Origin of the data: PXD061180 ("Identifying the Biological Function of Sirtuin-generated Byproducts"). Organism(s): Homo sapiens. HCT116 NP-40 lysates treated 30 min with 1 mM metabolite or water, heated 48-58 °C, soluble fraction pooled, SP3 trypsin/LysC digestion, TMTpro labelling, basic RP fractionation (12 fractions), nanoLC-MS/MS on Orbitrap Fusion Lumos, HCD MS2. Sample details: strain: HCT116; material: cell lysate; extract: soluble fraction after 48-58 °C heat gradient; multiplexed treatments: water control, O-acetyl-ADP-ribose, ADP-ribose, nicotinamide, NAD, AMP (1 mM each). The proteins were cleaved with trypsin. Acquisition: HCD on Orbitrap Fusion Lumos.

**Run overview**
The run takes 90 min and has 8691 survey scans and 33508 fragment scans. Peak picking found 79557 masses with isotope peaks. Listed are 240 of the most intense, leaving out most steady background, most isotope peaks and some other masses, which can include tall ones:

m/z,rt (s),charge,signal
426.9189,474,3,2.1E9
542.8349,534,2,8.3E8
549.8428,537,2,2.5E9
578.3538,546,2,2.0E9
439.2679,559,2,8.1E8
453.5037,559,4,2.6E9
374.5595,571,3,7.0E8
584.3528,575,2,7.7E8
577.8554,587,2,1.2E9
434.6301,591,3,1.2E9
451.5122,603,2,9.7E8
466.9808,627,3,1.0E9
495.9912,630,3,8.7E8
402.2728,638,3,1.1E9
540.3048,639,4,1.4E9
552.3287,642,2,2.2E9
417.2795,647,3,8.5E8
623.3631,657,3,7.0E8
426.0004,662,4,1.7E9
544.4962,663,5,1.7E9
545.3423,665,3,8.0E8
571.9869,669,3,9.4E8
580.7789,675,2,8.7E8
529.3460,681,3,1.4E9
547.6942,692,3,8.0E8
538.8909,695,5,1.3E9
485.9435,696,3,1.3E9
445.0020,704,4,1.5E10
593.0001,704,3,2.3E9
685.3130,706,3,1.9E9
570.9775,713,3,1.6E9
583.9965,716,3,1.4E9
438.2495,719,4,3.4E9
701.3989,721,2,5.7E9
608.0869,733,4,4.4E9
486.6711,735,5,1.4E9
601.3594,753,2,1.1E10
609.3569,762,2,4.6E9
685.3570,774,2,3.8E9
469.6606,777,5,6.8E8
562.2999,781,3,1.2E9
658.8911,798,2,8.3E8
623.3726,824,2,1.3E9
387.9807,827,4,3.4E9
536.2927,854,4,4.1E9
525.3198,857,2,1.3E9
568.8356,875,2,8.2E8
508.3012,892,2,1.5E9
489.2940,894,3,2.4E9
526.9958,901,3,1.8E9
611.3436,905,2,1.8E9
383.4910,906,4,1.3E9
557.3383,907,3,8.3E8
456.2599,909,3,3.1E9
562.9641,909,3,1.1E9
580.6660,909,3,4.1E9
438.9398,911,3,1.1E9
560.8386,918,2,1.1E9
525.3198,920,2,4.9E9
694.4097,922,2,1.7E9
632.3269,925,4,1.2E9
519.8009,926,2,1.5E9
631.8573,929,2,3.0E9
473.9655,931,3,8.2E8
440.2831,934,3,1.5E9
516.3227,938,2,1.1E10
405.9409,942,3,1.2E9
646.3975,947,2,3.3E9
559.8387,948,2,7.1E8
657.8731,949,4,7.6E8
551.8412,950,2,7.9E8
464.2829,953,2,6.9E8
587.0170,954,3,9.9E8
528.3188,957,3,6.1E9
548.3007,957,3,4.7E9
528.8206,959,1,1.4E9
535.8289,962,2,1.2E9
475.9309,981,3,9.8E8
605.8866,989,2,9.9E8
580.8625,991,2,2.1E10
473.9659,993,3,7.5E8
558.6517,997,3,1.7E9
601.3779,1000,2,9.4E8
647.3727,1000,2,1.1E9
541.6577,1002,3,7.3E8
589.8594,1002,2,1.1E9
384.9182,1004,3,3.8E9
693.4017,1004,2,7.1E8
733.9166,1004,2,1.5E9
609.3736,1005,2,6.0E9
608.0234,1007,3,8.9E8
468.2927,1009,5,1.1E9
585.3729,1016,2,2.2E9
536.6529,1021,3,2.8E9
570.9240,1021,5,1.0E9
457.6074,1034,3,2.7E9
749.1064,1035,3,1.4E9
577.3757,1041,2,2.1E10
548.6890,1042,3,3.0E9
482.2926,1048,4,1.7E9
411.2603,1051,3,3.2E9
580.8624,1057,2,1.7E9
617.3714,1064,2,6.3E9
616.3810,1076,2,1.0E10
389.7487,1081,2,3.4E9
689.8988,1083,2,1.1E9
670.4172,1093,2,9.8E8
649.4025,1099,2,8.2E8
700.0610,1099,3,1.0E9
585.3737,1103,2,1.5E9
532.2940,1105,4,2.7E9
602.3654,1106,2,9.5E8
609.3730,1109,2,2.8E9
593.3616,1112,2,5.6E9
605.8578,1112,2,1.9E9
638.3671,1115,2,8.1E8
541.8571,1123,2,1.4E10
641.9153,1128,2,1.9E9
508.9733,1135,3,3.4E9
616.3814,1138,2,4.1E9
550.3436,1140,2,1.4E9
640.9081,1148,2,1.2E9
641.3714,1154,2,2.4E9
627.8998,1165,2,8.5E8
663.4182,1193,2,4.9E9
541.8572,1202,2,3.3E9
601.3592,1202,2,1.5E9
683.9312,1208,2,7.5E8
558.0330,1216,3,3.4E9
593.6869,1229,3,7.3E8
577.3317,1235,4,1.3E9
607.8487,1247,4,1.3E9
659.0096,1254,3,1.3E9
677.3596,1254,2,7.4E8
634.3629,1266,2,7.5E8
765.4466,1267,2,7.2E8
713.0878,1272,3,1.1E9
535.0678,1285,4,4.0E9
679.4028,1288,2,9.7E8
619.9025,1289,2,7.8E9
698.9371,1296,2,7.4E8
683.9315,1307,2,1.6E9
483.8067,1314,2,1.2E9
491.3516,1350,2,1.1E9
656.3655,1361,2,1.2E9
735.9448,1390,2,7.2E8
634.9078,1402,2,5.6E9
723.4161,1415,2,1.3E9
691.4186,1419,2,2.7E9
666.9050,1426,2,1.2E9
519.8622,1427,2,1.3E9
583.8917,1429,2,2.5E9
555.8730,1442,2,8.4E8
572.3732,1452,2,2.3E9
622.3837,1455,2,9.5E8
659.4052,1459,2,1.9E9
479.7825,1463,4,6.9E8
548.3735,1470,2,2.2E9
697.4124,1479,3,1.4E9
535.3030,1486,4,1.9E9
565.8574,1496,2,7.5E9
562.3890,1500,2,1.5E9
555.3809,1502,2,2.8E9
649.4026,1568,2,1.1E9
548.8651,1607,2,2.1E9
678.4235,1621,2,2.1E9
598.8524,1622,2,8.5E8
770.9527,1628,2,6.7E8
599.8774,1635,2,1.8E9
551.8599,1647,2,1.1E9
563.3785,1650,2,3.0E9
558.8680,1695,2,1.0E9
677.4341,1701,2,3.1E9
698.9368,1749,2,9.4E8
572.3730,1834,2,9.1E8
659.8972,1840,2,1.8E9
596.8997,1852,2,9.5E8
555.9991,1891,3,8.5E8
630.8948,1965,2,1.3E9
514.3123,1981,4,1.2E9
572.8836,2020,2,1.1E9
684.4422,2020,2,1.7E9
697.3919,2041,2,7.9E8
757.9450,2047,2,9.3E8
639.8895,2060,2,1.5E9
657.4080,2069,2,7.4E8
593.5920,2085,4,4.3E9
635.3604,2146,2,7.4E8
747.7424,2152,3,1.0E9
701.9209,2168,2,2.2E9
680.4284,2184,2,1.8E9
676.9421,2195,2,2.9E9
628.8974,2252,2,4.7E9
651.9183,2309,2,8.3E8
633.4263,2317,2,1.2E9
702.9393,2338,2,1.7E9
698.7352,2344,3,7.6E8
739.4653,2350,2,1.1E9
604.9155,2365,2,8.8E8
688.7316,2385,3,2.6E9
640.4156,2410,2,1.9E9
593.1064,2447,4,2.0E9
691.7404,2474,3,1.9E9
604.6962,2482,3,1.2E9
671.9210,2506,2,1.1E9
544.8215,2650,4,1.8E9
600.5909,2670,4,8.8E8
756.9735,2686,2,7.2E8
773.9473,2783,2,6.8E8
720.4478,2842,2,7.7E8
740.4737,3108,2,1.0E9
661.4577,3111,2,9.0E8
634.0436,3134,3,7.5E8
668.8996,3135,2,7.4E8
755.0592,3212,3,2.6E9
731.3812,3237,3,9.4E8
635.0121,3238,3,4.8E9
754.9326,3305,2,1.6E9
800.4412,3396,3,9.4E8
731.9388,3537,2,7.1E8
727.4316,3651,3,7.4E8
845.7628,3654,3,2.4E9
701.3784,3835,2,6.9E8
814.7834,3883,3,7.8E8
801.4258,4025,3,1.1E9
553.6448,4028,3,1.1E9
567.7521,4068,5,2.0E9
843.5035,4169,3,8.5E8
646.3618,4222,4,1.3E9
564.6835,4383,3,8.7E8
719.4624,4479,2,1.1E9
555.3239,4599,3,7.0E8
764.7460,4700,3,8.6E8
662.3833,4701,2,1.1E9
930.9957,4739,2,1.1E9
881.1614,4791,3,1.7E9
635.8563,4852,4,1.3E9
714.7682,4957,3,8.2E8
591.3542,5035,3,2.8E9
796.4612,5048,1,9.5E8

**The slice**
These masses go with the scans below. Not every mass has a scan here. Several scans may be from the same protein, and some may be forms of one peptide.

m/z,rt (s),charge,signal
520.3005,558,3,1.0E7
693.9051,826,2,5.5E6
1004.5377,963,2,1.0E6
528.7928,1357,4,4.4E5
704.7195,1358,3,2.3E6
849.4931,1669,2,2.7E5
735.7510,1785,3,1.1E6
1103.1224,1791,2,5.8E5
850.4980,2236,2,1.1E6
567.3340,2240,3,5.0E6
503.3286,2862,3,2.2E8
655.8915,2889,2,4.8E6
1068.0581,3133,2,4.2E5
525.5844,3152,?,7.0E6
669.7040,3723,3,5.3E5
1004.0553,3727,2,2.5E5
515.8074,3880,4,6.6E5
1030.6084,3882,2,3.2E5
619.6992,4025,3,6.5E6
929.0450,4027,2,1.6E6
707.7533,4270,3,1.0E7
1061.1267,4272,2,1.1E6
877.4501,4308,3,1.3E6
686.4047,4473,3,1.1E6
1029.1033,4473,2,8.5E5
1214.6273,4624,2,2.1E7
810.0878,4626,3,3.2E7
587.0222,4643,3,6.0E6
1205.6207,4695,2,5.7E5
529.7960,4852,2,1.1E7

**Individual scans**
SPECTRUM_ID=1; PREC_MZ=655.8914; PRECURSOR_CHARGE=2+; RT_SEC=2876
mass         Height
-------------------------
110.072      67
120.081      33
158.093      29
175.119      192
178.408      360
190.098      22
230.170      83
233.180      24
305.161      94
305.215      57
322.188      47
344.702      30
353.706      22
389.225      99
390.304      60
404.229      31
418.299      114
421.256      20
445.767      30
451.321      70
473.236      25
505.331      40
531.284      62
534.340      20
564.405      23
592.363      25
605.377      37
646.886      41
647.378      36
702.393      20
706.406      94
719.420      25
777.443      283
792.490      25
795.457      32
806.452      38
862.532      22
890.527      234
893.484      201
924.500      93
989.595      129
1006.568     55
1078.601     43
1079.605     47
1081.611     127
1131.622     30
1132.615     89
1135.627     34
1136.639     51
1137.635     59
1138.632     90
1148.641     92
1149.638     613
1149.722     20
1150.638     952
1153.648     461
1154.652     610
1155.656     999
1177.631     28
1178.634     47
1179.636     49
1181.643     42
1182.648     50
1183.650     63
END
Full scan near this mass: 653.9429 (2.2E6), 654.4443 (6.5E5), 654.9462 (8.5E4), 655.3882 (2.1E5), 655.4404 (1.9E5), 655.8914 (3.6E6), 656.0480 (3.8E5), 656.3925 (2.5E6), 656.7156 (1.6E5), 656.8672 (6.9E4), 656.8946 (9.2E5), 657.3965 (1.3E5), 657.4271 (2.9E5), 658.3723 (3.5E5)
Rank 1: [+304.2071]-LSSNALVFR
ID confidence: 0.99
Source protein: Ufm1-specific protease 2 (UFSP2, Q9NUQ7)
Assigned peaks: 777.443 [b5], 890.527 [b6], 893.484 [y8], 175.119 [y1], 989.595 [b7], 418.299 [b1], 305.161 [y2-NH3], 706.406 [b4], 390.304 [a1], 305.215 [tag ion], 322.188 [y2], 646.886 [parent-H2O++], 505.331 [b2], 806.452 [y7], 605.377 [y5], 647.378 [parent-NH3++], 120.081 [immonium F], 404.229 [y3-NH3], 158.093 [y1-NH3], 592.363 [b3], 719.420 [y6], 862.532 [a6], 702.393 [y6-NH3], 534.340 [y4], 421.256 [y3]

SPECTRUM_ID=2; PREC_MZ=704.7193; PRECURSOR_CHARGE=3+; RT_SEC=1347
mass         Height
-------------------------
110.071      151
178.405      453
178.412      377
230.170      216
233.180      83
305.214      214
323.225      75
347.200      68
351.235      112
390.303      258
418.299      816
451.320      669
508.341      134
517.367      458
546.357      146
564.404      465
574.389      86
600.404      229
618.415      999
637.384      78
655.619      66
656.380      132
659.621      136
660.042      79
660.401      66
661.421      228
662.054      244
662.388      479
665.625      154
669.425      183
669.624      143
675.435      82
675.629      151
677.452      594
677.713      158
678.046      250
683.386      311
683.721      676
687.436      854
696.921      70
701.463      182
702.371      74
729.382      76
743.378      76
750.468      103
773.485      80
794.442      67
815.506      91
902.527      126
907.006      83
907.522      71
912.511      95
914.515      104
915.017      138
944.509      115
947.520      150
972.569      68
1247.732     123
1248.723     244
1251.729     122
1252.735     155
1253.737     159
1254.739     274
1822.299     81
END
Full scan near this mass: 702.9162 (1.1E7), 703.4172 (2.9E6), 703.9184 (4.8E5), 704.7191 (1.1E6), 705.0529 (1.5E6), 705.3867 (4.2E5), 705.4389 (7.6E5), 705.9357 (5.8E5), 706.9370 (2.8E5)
Rank 1: [+304.2071]-LQM[+15.9949]TIENM[+15.9949]NHLK[+304.2071]
ID confidence: 0.99
Source protein: Mini-chromosome maintenance complex-binding protein (MCMBP, Q9BTE3)
Assigned peaks: 418.299 [b1], 683.721 [parent-CH4SO+++ isotope], 451.320 [y1], 564.404 [y2], 683.386 [parent-CH4SO+++], 390.303 [a1], 305.214 [tag ion], 701.463 [y3], 110.071 [immonium H], 546.357 [b2], 351.235 [y3++], 815.506 [y4], 907.522 [b5], 972.569 [b6-CH4SO], 794.442 [b4]

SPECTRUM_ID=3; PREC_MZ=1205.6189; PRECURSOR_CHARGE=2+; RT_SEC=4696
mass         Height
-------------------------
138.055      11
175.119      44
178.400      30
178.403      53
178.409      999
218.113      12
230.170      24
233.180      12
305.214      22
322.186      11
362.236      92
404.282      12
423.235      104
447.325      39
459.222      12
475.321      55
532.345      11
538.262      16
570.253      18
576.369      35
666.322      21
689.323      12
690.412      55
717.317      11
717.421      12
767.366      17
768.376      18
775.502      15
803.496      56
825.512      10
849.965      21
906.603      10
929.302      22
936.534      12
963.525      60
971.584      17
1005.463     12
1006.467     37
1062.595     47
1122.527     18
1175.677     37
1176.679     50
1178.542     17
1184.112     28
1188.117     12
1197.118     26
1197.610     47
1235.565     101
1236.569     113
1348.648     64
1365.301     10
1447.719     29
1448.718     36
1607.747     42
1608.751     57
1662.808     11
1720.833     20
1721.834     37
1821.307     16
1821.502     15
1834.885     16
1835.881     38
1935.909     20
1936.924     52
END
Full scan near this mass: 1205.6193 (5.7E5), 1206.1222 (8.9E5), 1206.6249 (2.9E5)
Rank 1: [+304.2071]-GITNLC[+57.0215]VIGGD[-18.0106]GSLTGADTFR
ID confidence: 0.55
Alternative assignments: [+304.2071]-GITNLC[+57.0215]VIGGDGS[-18.0106]LTGADTFR - 0.30; none of these - 0.15
Source protein: ATP-dependent 6-phosphofructokinase, muscle type (PFKM, P08237)
Assigned peaks, taking the likeliest candidate: 1236.569 [y13 isotope], 423.235 [y3], 1235.565 [y13], 362.236 [b1], 1348.648 [y14], 963.525 [b6], 1608.751 [y16 isotope], 803.496 [b5], 475.321 [b2], 690.412 [b4], 1176.679 [b8 isotope], 1197.610 [parent-NH3++ isotope], 1062.595 [b7], 175.119 [y1], 1607.747 [y16], 447.325 [a2], 1721.834 [y17 isotope], 1175.677 [b8], 1448.718 [y15 isotope], 576.369 [b3], 1447.719 [y15], 1197.118 [parent-NH3++], 305.214 [tag ion], 666.322 [y6], 1720.833 [y17], 1935.909 [y19], 1178.542 [y12], 767.366 [y7], 538.262 [y4], 1834.885 [y18], 775.502 [a5], 322.186 [y2]

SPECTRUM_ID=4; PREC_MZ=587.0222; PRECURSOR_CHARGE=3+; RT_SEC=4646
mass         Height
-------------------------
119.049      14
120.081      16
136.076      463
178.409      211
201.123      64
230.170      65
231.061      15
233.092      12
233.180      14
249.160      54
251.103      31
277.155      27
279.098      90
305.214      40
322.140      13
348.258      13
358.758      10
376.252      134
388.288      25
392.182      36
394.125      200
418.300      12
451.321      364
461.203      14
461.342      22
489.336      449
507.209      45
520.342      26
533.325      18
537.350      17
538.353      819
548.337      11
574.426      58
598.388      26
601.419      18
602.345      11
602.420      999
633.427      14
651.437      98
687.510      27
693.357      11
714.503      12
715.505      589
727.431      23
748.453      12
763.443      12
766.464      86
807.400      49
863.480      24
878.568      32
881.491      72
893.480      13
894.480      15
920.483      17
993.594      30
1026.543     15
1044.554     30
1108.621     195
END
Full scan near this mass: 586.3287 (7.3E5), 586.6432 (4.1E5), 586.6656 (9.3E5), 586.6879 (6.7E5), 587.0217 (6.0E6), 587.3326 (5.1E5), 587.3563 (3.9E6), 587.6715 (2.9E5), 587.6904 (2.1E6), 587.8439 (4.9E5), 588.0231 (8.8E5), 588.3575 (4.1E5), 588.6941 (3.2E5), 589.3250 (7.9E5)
Rank 1: [+304.2071]-ALIIYDDLSK[+304.2071]
ID confidence: 0.99
Source protein: ATP synthase F(1) complex subunit alpha, mitochondrial (ATP5F1A, P25705)
Assigned peaks: 602.420 [b3], 538.353 [y2], 715.505 [b4], 136.076 [immonium Y], 489.336 [b2], 451.321 [y1], 394.125 [int YDD], 1108.621 [b7], 376.252 [b1], 651.437 [y3], 279.098 [int YD], 766.464 [y4], 881.491 [y5], 201.123 [int LS], 574.426 [a3], 249.160 [int IY-CO], 507.209 [int IYDD], 305.214 [tag ion], 392.182 [int IYD], 878.568 [b5], 251.103 [int YD-CO], 993.594 [b6], 1044.554 [y6], 277.155 [int IY], 687.510 [a4], 520.342 [y2-H2O], 863.480 [y5-H2O], 461.342 [a2], 231.061 [int DD], 1026.543 [y6-H2O], 633.427 [y3-H2O], 348.258 [a1], 748.453 [y4-H2O]

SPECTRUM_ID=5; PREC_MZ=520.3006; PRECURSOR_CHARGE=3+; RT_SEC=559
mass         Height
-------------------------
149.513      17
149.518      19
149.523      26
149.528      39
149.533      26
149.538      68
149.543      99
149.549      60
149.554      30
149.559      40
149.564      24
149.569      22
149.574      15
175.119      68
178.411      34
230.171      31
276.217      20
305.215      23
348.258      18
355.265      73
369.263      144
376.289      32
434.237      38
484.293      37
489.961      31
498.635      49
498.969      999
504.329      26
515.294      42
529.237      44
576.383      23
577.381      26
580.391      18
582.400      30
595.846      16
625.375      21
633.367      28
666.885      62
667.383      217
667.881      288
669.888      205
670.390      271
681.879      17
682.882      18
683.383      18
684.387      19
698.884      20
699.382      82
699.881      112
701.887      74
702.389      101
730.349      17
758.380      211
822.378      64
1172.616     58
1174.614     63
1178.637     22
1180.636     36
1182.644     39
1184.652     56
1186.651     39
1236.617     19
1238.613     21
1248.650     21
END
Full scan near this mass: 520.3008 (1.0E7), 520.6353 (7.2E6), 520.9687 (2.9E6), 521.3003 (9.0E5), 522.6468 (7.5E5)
Rank 1: [+304.2071]-K[+304.2071]PGM[+15.9949]SSTAR
ID confidence: 0.90
Source protein: Charged multivesicular body protein 4c (CHMP4C, Q96CF2)
Assigned peaks: 498.969 [parent-CH4SO+++], 758.380 [y8-CH4SO], 369.263 [b1++], 175.119 [y1], 822.378 [y8], 434.237 [y4], 305.215 [tag ion], 684.387 [b8-NH3++]

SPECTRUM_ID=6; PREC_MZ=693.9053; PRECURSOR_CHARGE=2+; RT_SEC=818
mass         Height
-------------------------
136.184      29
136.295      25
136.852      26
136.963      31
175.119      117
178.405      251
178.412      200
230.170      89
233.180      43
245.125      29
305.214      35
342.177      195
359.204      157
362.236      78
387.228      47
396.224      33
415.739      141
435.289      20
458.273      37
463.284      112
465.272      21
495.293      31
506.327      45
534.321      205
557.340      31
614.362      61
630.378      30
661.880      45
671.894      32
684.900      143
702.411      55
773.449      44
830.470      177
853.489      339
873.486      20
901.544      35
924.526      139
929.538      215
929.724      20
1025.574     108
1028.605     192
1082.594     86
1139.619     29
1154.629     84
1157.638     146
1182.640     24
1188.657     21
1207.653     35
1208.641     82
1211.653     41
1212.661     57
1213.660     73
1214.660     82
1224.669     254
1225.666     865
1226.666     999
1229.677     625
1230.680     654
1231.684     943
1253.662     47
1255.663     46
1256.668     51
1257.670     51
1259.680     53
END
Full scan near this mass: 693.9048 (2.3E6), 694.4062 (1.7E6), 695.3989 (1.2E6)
Rank 1: [+304.2071]-GTAPAAGVVPSR
ID confidence: 0.99
Source protein: Microtubule-associated protein 4 (MAP4, P27816)
Assigned peaks: 853.489 [y9], 929.538 [b8], 534.321 [b3], 342.177 [y3-NH3], 1028.605 [b9], 830.470 [b7], 359.204 [y3], 684.900 [parent-H2O++], 924.526 [y10], 175.119 [y1], 463.284 [b2], 1025.574 [y11], 362.236 [b1], 614.362 [y6], 702.411 [b5], 506.327 [a3], 773.449 [b6], 458.273 [y4], 305.214 [tag ion], 901.544 [a8], 396.224 [int PAAGV], 557.340 [y5], 495.293 [int PAAGVV], 245.125 [y2-NH3], 435.289 [a2]

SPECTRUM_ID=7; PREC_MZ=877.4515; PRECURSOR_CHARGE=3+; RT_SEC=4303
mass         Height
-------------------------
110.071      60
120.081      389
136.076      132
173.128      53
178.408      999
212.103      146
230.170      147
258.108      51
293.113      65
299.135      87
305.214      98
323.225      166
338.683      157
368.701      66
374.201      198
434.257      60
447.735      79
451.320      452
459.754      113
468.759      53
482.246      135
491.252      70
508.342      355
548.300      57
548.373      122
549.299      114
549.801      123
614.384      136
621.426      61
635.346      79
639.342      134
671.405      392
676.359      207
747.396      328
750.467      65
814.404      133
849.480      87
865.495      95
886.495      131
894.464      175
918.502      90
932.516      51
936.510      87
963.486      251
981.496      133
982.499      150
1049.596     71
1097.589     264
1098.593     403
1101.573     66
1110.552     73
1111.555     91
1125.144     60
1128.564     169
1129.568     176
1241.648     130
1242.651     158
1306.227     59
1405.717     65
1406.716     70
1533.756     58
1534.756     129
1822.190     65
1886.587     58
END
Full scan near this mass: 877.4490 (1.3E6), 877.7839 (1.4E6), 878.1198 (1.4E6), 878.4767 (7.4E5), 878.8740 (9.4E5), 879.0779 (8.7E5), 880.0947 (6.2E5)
Rank 1: [+304.2071]-ENQAFSFLYEPNSQGYK[+304.2071]
ID confidence: 0.99
Source protein: SURP and G-patch domain-containing protein 1 (SUGP1, Q8IWZ8)
Assigned peaks: 451.320 [y1], 671.405 [y3], 120.081 [immonium F], 747.396 [b4], 1097.589 [y7], 963.486 [b6-H2O], 676.359 [b3], 1129.568 [b7 isotope], 894.464 [b5], 1128.564 [b7], 1242.651 [b8 isotope], 982.499 [b6 isotope], 614.384 [y2], 981.496 [b6], 136.076 [immonium Y], 886.495 [y5], 1241.648 [b8], 549.801 [y7++ isotope], 549.299 [y7++], 305.214 [tag ion], 1111.555 [b7-H2O isotope], 299.135 [int PNS], 1110.552 [b7-H2O], 434.257 [b1], 1533.756 [b10], 548.300 [b2]

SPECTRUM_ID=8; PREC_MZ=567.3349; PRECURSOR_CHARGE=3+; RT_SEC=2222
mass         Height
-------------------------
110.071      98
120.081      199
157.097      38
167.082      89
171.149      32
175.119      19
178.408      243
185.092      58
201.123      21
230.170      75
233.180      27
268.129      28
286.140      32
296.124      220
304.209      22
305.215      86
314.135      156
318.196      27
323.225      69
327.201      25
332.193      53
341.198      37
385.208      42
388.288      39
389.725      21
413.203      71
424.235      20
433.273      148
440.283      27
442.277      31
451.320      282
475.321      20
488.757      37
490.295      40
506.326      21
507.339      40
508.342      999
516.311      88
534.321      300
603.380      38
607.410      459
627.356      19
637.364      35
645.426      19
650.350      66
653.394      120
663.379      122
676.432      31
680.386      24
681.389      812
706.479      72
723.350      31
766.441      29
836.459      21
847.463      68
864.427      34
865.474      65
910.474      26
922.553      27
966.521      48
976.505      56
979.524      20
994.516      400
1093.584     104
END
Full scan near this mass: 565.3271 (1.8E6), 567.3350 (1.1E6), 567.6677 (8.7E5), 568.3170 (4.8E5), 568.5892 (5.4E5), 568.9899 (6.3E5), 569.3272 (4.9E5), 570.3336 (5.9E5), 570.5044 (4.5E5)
Rank 1: [+304.2071]-QTFPSEVVGK[+304.2071]
ID confidence: 0.99
Source protein: Telomere-associated protein RIF1 (RIF1, Q5UIP0)
Assigned peaks: 508.342 [y2], 681.389 [b3], 607.410 [y3], 994.516 [b6], 534.321 [b2], 451.320 [y1], 296.124 [int PSE-H2O], 120.081 [immonium F], 314.135 [int PSE], 433.273 [b1], 663.379 [b3-H2O], 653.394 [a3], 1093.584 [b7], 167.082 [int PS-H2O], 516.311 [b2-H2O], 305.215 [tag ion], 706.479 [y4], 413.203 [int PSEV], 847.463 [b5-H2O], 865.474 [b5], 185.092 [int PS], 976.505 [b6-H2O], 966.521 [a6], 385.208 [int EVVG], 157.097 [int VG], 922.553 [y6], 304.209 [y3++], 506.326 [a2]

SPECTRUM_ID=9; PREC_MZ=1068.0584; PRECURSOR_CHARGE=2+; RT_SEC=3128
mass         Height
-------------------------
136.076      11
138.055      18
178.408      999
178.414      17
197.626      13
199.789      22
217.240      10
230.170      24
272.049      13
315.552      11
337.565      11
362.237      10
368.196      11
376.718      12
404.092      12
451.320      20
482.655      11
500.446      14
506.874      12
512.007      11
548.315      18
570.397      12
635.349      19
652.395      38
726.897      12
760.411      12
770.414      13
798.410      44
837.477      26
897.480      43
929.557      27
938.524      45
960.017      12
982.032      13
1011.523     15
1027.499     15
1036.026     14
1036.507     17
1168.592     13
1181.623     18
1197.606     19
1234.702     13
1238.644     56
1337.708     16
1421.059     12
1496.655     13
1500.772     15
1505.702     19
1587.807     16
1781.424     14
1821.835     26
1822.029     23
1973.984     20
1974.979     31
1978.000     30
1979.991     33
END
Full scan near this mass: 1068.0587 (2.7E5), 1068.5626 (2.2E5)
Rank 1: [+304.2071]-GWSYVGGWTGQGGSK[+304.2071]
ID confidence: 0.99
Source protein: ATP-dependent 6-phosphofructokinase, muscle type (PFKM, P08237)
Assigned peaks: 1238.644 [y10], 938.524 [y7], 798.410 [b4], 897.480 [b5], 652.395 [y4], 837.477 [y6], 451.320 [y1], 635.349 [b3], 1197.606 [b8], 548.315 [b2], 1181.623 [y9], 1337.708 [y11], 1587.807 [y13], 1011.523 [b7], 1500.772 [y12], 770.414 [a4], 136.076 [immonium Y], 362.237 [b1]

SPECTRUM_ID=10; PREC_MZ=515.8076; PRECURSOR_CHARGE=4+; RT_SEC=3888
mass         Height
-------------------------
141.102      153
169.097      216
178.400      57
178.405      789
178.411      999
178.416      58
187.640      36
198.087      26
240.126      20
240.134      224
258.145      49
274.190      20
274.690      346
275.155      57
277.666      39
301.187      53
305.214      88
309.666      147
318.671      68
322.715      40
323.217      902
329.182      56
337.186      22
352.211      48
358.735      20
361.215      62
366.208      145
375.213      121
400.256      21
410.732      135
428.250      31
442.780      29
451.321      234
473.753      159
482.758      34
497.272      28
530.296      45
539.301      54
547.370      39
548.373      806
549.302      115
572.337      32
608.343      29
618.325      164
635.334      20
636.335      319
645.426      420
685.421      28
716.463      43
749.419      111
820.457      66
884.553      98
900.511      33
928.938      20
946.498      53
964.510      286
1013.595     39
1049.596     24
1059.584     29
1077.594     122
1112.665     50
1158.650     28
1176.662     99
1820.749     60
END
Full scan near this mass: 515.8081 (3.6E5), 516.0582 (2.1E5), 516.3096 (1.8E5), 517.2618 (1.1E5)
Rank 1: [+304.2071]-PM[+15.9949]SLASGLVPAAPPK[+304.2071]
ID confidence: 0.95
Source protein: Microtubule-associated protein 4 (MAP4, P27816)
Assigned peaks: 323.217 [y3++], 548.373 [y2], 645.426 [y3], 274.690 [y2++], 636.335 [b3], 964.510 [b7], 451.321 [y1], 240.134 [int PAA], 169.097 [int PA], 618.325 [b3-H2O], 141.102 [int PA-CO], 1077.594 [b8], 549.302 [b2], 749.419 [b4], 1176.662 [b9], 884.553 [y6], 305.214 [tag ion], 820.457 [b5], 329.182 [int LASG], 946.498 [b7-H2O], 1112.665 [b9-CH4SO], 258.145 [int SGL], 716.463 [y4], 1013.595 [b8-CH4SO], 900.511 [b7-CH4SO], 572.337 [b3-CH4SO], 1059.584 [b8-H2O], 608.343 [a3], 442.780 [y6++], 685.421 [b4-CH4SO], 1158.650 [b9-H2O], 1049.596 [a8], 337.186 [int PAAP], 358.735 [y4++]

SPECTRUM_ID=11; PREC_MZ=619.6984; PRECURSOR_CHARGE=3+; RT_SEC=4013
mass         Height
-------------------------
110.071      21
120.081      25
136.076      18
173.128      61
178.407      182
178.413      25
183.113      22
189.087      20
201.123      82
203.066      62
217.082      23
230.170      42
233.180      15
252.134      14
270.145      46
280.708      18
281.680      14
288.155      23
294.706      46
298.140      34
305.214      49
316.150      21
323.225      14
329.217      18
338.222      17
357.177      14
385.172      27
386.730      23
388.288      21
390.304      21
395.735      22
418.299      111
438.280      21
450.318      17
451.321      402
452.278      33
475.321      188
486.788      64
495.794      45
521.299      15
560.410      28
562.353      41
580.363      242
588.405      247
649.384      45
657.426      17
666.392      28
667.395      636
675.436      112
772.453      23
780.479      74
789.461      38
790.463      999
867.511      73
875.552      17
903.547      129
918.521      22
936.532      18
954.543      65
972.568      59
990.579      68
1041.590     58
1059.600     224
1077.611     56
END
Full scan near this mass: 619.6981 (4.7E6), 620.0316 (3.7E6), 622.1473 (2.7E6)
Rank 1: [+304.2071]-IGISDISSLSEK[+304.2071]
ID confidence: 0.99
Source protein: Telomere-associated protein RIF1 (RIF1, Q5UIP0)
Assigned peaks: 790.463 [b5], 667.395 [y3], 451.321 [y1], 588.405 [b3], 580.363 [y2], 1059.600 [b8-H2O], 475.321 [b2], 903.547 [b6], 675.436 [b4], 418.299 [b1], 201.123 [int IS], 780.479 [y4], 867.511 [y5], 990.579 [b7], 954.543 [y6], 203.066 [int SD], 173.128 [int IS-CO], 972.568 [b7-H2O], 1077.611 [b8], 305.214 [tag ion], 270.145 [int ISS-H2O], 649.384 [y3-H2O], 562.353 [y2-H2O], 298.140 [int ISD-H2O], 560.410 [a3], 288.155 [int ISS], 217.082 [int SE], 772.453 [b5-H2O], 183.113 [int IS-H2O], 390.304 [a1], 316.150 [int ISD], 189.087 [int SE-CO], 936.532 [y6-H2O], 657.426 [b4-H2O], 875.552 [a6], 281.680 [y2-H2O++]

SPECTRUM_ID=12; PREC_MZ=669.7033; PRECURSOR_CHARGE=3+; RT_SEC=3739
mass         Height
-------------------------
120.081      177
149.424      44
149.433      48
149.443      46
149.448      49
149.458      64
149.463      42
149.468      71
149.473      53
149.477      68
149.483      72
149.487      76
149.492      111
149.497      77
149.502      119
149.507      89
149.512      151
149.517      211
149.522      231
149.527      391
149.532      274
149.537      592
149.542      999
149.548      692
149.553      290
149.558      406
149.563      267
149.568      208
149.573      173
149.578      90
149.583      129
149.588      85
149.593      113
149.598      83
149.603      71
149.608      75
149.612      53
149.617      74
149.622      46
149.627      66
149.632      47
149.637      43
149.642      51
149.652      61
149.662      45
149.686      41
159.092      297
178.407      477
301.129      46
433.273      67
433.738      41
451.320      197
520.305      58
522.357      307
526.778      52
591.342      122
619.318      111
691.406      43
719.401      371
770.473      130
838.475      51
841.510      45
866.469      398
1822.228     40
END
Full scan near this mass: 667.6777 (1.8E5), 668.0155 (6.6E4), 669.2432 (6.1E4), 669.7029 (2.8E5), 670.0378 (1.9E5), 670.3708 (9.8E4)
Rank 1: [+304.2071]-QSAQFWNATFAK[+304.2071]
ID confidence: 0.99
Source protein: Telomere-associated protein RIF1 (RIF1, Q5UIP0)
Assigned peaks: 866.469 [b5], 719.401 [b4], 522.357 [y2], 159.092 [immonium W], 451.320 [y1], 120.081 [immonium F], 770.473 [y4], 591.342 [b3], 433.273 [b1], 520.305 [b2], 838.475 [a5], 841.510 [y5], 691.406 [a4]

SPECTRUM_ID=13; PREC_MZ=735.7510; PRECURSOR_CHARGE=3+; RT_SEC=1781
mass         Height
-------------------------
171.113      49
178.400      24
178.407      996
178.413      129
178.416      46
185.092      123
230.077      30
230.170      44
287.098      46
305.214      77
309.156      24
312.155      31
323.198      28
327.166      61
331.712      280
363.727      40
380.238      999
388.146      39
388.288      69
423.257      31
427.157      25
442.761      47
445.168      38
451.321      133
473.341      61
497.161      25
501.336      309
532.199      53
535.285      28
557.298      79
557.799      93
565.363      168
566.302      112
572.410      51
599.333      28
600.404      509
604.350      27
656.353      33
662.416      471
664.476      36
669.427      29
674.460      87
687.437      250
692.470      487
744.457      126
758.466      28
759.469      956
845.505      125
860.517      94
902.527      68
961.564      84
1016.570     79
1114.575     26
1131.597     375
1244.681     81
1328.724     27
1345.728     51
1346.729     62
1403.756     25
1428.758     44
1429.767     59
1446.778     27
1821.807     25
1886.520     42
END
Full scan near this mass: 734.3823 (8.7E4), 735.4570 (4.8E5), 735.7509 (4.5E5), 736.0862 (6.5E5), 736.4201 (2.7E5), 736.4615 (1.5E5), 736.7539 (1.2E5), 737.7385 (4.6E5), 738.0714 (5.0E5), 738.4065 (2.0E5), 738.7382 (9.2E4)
Rank 1: [+304.2071]-PVVSGTGNDITTPPNK[+304.2071]
ID confidence: 0.99
Source protein: Microtubule-associated protein 4 (MAP4, P27816)
Assigned peaks: 380.238 [y4++], 759.469 [y4], 600.404 [b3], 662.416 [y3], 1131.597 [b9], 501.336 [b2], 331.712 [y3++], 687.437 [b4], 565.363 [y2], 451.321 [y1], 744.457 [b5], 845.505 [b6], 860.517 [y5], 961.564 [y6], 1244.681 [b10], 1016.570 [b8], 305.214 [tag ion], 902.527 [b7], 1346.729 [b11 isotope], 473.341 [a2], 1429.767 [b12-H2O isotope], 1345.728 [b11], 572.410 [a3], 287.098 [int GND], 1428.758 [b12-H2O], 388.146 [int TGND], 230.077 [int ND], 669.427 [b4-H2O], 323.198 [y3-NH3++], 1446.778 [b12], 1114.575 [b9-NH3], 309.156 [int PPN]

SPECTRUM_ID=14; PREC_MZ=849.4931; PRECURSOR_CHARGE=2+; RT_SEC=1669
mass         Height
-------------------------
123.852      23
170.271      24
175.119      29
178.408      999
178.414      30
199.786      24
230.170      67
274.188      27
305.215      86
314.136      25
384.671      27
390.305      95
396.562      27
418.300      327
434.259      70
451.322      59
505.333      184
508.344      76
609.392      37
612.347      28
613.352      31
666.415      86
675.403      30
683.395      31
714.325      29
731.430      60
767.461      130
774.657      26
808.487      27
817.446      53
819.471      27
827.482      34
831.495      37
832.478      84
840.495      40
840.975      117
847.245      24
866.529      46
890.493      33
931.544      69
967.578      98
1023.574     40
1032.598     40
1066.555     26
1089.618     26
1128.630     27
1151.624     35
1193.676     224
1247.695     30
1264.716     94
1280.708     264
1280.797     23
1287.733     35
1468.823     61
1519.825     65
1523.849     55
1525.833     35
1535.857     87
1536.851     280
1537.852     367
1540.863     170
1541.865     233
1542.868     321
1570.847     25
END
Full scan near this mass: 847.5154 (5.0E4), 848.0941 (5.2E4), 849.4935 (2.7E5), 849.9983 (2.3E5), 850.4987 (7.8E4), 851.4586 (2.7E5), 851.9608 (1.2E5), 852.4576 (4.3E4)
Rank 1: [+304.2071]-ISPETVTGTGK[+304.2071]
ID confidence: 0.90
Source protein: Microtubule-associated protein 4 (MAP4, P27816)
Assigned peaks: 418.300 [b1], 1280.708 [y10], 1193.676 [y9], 505.333 [b2], 767.461 [y5], 967.578 [y7], 390.305 [a1], 666.415 [y4], 305.215 [tag ion], 832.478 [b5], 508.344 [y2], 931.544 [b6], 731.430 [b4], 451.322 [y1], 866.529 [y6], 1032.598 [b7], 840.495 [parent-H2O++], 609.392 [y3], 1247.695 [b10], 1089.618 [b8], 314.136 [int SPE]

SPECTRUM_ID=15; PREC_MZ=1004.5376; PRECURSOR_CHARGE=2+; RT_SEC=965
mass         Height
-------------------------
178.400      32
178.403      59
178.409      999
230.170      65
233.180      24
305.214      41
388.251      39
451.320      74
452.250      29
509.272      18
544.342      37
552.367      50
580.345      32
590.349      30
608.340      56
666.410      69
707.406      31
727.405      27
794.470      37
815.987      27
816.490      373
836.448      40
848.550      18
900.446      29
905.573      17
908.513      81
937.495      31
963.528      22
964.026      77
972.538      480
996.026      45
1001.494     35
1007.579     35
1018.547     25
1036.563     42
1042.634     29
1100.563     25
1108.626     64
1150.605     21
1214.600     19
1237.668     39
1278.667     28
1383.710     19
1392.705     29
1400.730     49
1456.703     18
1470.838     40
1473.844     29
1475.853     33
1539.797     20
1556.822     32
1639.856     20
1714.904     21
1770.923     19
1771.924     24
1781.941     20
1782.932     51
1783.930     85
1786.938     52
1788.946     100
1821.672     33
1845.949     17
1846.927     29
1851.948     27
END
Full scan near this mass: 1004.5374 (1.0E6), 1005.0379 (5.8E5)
Rank 1: [+304.2071]-M[+15.9949]GVYETVNQNTK[+304.2071]
ID confidence: 0.99
Source protein: Mini-chromosome maintenance complex-binding protein (MCMBP, Q9BTE3)
Assigned peaks: 972.538 [parent-CH4SO++], 908.513 [y5], 451.320 [y1], 666.410 [y3], 1108.626 [y7], 608.340 [b3], 552.367 [y2], 1400.730 [y9], 996.026 [parent-NH3++], 1036.563 [b7-CH4SO], 305.214 [tag ion], 836.448 [b5-CH4SO], 1237.668 [y8], 794.470 [y4], 544.342 [b3-CH4SO], 1001.494 [b6], 1007.579 [y6], 1556.822 [y11], 580.345 [a3], 937.495 [b6-CH4SO], 707.406 [b4-CH4SO], 452.250 [b1], 1392.705 [b10-CH4SO], 900.446 [b5], 1278.667 [b9-CH4SO], 1100.563 [b7], 1150.605 [b8-CH4SO], 1539.797 [y11-NH3], 1383.710 [y9-NH3], 1214.600 [b8], 1456.703 [b10], 509.272 [b2]

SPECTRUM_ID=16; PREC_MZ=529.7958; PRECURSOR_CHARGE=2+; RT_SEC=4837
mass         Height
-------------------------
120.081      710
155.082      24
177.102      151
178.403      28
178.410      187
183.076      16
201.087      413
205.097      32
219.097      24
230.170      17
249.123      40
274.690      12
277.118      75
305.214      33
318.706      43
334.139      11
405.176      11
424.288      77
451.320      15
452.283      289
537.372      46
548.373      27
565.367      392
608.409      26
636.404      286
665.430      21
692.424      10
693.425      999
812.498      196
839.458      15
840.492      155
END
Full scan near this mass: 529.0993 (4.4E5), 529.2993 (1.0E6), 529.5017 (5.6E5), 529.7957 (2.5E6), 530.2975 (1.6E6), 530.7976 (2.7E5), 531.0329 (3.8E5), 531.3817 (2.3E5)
Rank 1: [+304.2071]-FLAGFEA
ID confidence: 0.95
Source protein: ATP synthase F(1) complex subunit alpha, mitochondrial (ATP5F1A, P25705)
Assigned peaks: 693.425 [b4], 120.081 [immonium F], 201.087 [y2-H2O], 565.367 [b2], 452.283 [b1], 636.404 [b3], 812.498 [a5], 840.492 [b5], 177.102 [int GF-CO], 424.288 [a1], 277.118 [int FE], 537.372 [a2], 249.123 [int FE-CO], 305.214 [tag ion], 205.097 [int GF], 608.409 [a3], 219.097 [y2], 665.430 [a4], 334.139 [int GFE], 405.176 [y4-H2O]

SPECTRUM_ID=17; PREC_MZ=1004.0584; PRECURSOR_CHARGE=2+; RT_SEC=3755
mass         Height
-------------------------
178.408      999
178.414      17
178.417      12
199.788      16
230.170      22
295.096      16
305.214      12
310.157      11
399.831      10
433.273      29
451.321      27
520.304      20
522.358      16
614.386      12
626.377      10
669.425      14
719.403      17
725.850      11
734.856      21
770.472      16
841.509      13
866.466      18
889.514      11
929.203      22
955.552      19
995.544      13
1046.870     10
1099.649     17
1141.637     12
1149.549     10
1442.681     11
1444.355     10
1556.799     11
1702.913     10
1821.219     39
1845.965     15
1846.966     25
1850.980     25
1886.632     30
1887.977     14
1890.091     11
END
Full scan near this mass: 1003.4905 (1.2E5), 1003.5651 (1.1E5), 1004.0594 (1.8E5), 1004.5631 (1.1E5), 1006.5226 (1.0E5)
The same neutral mass as scan 12, at another charge and at about the same time. Shared peaks include scan 12's b1, b2, b4, b5, y1, y2, y4 and y5.
Rank 1: [+304.2071]-QSAQFWNATFAK[+304.2071]
ID confidence: 0.90
Source protein: Telomere-associated protein RIF1 (RIF1, Q5UIP0)
Assigned peaks: 433.273 [b1], 451.321 [y1], 520.304 [b2], 955.552 [y6], 866.466 [b5], 719.403 [b4], 770.472 [y4], 522.358 [y2], 669.425 [y3], 841.509 [y5], 995.544 [parent-NH3++], 305.214 [tag ion], 1141.637 [y7], 1556.799 [b11], 1149.549 [b7-NH3]

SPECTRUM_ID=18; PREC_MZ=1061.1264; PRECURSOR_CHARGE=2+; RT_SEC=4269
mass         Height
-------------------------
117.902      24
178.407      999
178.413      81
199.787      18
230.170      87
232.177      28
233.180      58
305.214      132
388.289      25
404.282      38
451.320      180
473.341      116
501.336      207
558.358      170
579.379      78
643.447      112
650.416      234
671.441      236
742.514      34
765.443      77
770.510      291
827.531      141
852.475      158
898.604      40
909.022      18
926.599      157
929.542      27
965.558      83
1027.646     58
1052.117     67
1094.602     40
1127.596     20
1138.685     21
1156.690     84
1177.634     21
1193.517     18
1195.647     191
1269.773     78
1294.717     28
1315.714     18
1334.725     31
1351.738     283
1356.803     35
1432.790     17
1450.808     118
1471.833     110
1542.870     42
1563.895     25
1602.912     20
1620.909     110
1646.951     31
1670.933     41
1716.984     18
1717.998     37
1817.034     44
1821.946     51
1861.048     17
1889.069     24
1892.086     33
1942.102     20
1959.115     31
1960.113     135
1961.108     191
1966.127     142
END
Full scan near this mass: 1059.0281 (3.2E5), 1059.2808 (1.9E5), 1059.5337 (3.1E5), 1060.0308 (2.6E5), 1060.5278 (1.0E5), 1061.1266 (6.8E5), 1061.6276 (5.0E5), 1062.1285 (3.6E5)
Rank 1: [+304.2071]-PVGLVGVTELSDAQK[+304.2071]
ID confidence: 0.99
Source protein: SURP and G-patch domain-containing protein 1 (SUGP1, Q8IWZ8)
Assigned peaks: 770.510 [b5], 1351.738 [y10], 671.441 [b4], 650.416 [y3], 501.336 [b2], 1195.647 [y8], 451.320 [y1], 558.358 [b3], 852.475 [y5], 926.599 [b7], 827.531 [b6], 305.214 [tag ion], 1450.808 [y11], 473.341 [a2], 643.447 [a4], 1471.833 [b12], 1620.909 [y13], 1156.690 [b9], 965.558 [y6], 579.379 [y2], 1269.773 [b10], 765.443 [y4], 1052.117 [parent-H2O++], 1027.646 [b8], 1542.870 [b13], 1670.933 [b14], 1094.602 [y7], 898.604 [a7], 1356.803 [b11], 742.514 [a5], 1294.717 [y9], 1563.895 [y12], 1177.634 [y8-H2O], 1138.685 [b9-H2O], 1602.912 [y13-H2O], 1432.790 [y11-H2O]

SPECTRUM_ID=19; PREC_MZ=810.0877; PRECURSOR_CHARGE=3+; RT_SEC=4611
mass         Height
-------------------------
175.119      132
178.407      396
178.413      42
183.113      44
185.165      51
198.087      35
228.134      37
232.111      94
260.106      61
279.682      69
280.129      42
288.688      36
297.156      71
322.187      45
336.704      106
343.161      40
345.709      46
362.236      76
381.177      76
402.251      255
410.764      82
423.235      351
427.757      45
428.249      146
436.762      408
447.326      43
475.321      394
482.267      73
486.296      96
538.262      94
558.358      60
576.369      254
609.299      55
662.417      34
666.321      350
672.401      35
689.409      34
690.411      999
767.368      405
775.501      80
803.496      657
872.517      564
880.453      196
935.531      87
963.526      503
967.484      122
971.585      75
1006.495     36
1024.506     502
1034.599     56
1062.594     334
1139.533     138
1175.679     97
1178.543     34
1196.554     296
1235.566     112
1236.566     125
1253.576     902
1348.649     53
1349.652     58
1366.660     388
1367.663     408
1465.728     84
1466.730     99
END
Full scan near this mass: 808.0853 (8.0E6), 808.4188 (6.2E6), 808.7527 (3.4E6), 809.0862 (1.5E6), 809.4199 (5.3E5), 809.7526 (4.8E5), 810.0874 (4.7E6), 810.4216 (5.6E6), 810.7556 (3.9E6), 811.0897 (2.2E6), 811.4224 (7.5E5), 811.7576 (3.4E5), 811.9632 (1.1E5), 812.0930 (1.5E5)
Rank 1: [+304.2071]-GITNLC[+57.0215]VIGGDGSLTGADTFR
ID confidence: 0.99
Source protein: ATP-dependent 6-phosphofructokinase, muscle type (PFKM, P08237)
Assigned peaks: 690.411 [b4], 1253.576 [y13], 803.496 [b5], 963.526 [b6], 1024.506 [y10], 1367.663 [y14 isotope], 767.368 [y7], 475.321 [b2], 1366.660 [y14], 423.235 [y3], 666.321 [y6], 1062.594 [b7], 1196.554 [y12], 576.369 [b3], 880.453 [y8], 1139.533 [y11], 175.119 [y1], 1236.566 [y13-H2O isotope], 967.484 [y9], 1235.566 [y13-H2O], 1466.730 [y15 isotope], 1175.679 [b8], 538.262 [y4], 232.111 [int C[+57.0215]V-CO], 935.531 [a6], 1465.728 [y15], 775.501 [a5], 362.236 [b1], 260.106 [int C[+57.0215]V], 558.358 [b3-H2O], 1349.652 [y14-H2O isotope], 1034.599 [a7], 609.299 [y5], 1348.649 [y14-H2O], 322.187 [y2], 447.326 [a2], 343.161 [int IGGD], 228.134 [int NL], 1006.495 [y10-H2O], 672.401 [b4-H2O], 662.417 [a4], 1178.543 [y12-H2O]

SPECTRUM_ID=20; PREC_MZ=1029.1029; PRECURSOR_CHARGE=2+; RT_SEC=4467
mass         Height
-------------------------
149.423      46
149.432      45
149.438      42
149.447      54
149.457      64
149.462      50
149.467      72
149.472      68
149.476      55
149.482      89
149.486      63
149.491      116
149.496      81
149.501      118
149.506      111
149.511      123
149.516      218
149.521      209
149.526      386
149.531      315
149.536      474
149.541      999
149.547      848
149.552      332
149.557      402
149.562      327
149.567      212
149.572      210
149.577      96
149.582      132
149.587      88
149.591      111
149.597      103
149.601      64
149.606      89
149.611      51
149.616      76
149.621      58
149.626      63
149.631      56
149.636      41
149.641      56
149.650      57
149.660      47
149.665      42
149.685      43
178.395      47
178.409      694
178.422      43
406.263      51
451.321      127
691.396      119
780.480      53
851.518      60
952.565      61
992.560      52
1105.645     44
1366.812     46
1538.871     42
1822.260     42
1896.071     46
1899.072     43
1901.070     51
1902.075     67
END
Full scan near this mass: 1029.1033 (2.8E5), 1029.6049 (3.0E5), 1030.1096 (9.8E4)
Rank 1: [+304.2071]-TIGDLSTLTASEIK[+304.2071]
ID confidence: 0.90
Source protein: Telomere-associated protein RIF1 (RIF1, Q5UIP0)
Assigned peaks: 451.321 [y1], 691.396 [b4], 952.565 [y6], 851.518 [y5], 780.480 [y4], 992.560 [b7], 406.263 [b1], 1366.812 [y10], 1105.645 [b8], 1538.871 [y12]

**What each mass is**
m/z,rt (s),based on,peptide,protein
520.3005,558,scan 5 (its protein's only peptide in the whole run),[+304.2071]-K[+304.2071]PGM[+15.9949]SSTAR,CHMP4C (rests on one peptide)
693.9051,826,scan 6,[+304.2071]-GTAPAAGVVPSR,MAP4
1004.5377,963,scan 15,[+304.2071]-M[+15.9949]GVYETVNQNTK[+304.2071],MCMBP
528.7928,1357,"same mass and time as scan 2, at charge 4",[+304.2071]-LQM[+15.9949]TIENM[+15.9949]NHLK[+304.2071],MCMBP
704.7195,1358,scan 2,[+304.2071]-LQM[+15.9949]TIENM[+15.9949]NHLK[+304.2071],MCMBP
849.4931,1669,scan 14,[+304.2071]-ISPETVTGTGK[+304.2071],MAP4
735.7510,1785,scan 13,[+304.2071]-PVVSGTGNDITTPPNK[+304.2071],MAP4
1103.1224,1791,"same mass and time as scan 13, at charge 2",[+304.2071]-PVVSGTGNDITTPPNK[+304.2071],MAP4
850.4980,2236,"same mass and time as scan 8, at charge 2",[+304.2071]-QTFPSEVVGK[+304.2071],RIF1
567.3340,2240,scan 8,[+304.2071]-QTFPSEVVGK[+304.2071],RIF1
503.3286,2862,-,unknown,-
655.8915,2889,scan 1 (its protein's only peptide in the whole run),[+304.2071]-LSSNALVFR,UFSP2 (rests on one peptide)
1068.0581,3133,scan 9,[+304.2071]-GWSYVGGWTGQGGSK[+304.2071],PFKM
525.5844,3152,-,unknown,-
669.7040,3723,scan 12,[+304.2071]-QSAQFWNATFAK[+304.2071],RIF1
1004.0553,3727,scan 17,[+304.2071]-QSAQFWNATFAK[+304.2071],RIF1
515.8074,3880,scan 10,[+304.2071]-PM[+15.9949]SLASGLVPAAPPK[+304.2071],MAP4
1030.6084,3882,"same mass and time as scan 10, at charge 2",[+304.2071]-PM[+15.9949]SLASGLVPAAPPK[+304.2071],MAP4
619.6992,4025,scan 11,[+304.2071]-IGISDISSLSEK[+304.2071],RIF1
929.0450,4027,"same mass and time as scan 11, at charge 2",[+304.2071]-IGISDISSLSEK[+304.2071],RIF1
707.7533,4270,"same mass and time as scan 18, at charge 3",[+304.2071]-PVGLVGVTELSDAQK[+304.2071],SUGP1
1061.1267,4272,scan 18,[+304.2071]-PVGLVGVTELSDAQK[+304.2071],SUGP1
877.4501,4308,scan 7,[+304.2071]-ENQAFSFLYEPNSQGYK[+304.2071],SUGP1
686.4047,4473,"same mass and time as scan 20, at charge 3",[+304.2071]-TIGDLSTLTASEIK[+304.2071],RIF1
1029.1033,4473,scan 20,[+304.2071]-TIGDLSTLTASEIK[+304.2071],RIF1
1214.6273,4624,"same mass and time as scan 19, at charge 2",[+304.2071]-GITNLC[+57.0215]VIGGDGSLTGADTFR,PFKM
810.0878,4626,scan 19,[+304.2071]-GITNLC[+57.0215]VIGGDGSLTGADTFR,PFKM
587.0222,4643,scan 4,[+304.2071]-ALIIYDDLSK[+304.2071],ATP5F1A
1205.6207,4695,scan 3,[+304.2071]-GITNLC[+57.0215]VIGGD[-18.0106]GSLTGADTFR (site uncertain),PFKM
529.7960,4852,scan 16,[+304.2071]-FLAGFEA,ATP5F1A

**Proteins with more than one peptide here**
- Scans 2 and 15: 2 peptides of Mini-chromosome maintenance complex-binding protein (MCMBP, Q9BTE3). These scans cover residues 82-93 and 420-431 of its 642 residues.
- Scans 3, 9 and 19: 2 peptides of ATP-dependent 6-phosphofructokinase, muscle type (PFKM, P08237). These scans cover residues 109-129 and 452-466 of its 780 residues.
- Scans 4 and 16: 2 peptides of ATP synthase F(1) complex subunit alpha, mitochondrial (ATP5F1A, P25705). These scans cover residues 307-316 and 547-553 of its 553 residues.
- Scans 6, 10, 13 and 14: 4 peptides of Microtubule-associated protein 4 (MAP4, P27816). These scans cover residues 623-633, 676-691, 740-754 and 877-888 of its 1152 residues.
- Scans 7 and 18: 2 peptides of SURP and G-patch domain-containing protein 1 (SUGP1, Q8IWZ8). These scans cover residues 291-307 and 428-442 of its 645 residues.
- Scans 8, 11, 12, 17 and 20: 4 peptides of Telomere-associated protein RIF1 (RIF1, Q5UIP0). These scans cover residues 126-135, 930-941, 1700-1711 and 2329-2342 of its 2472 residues.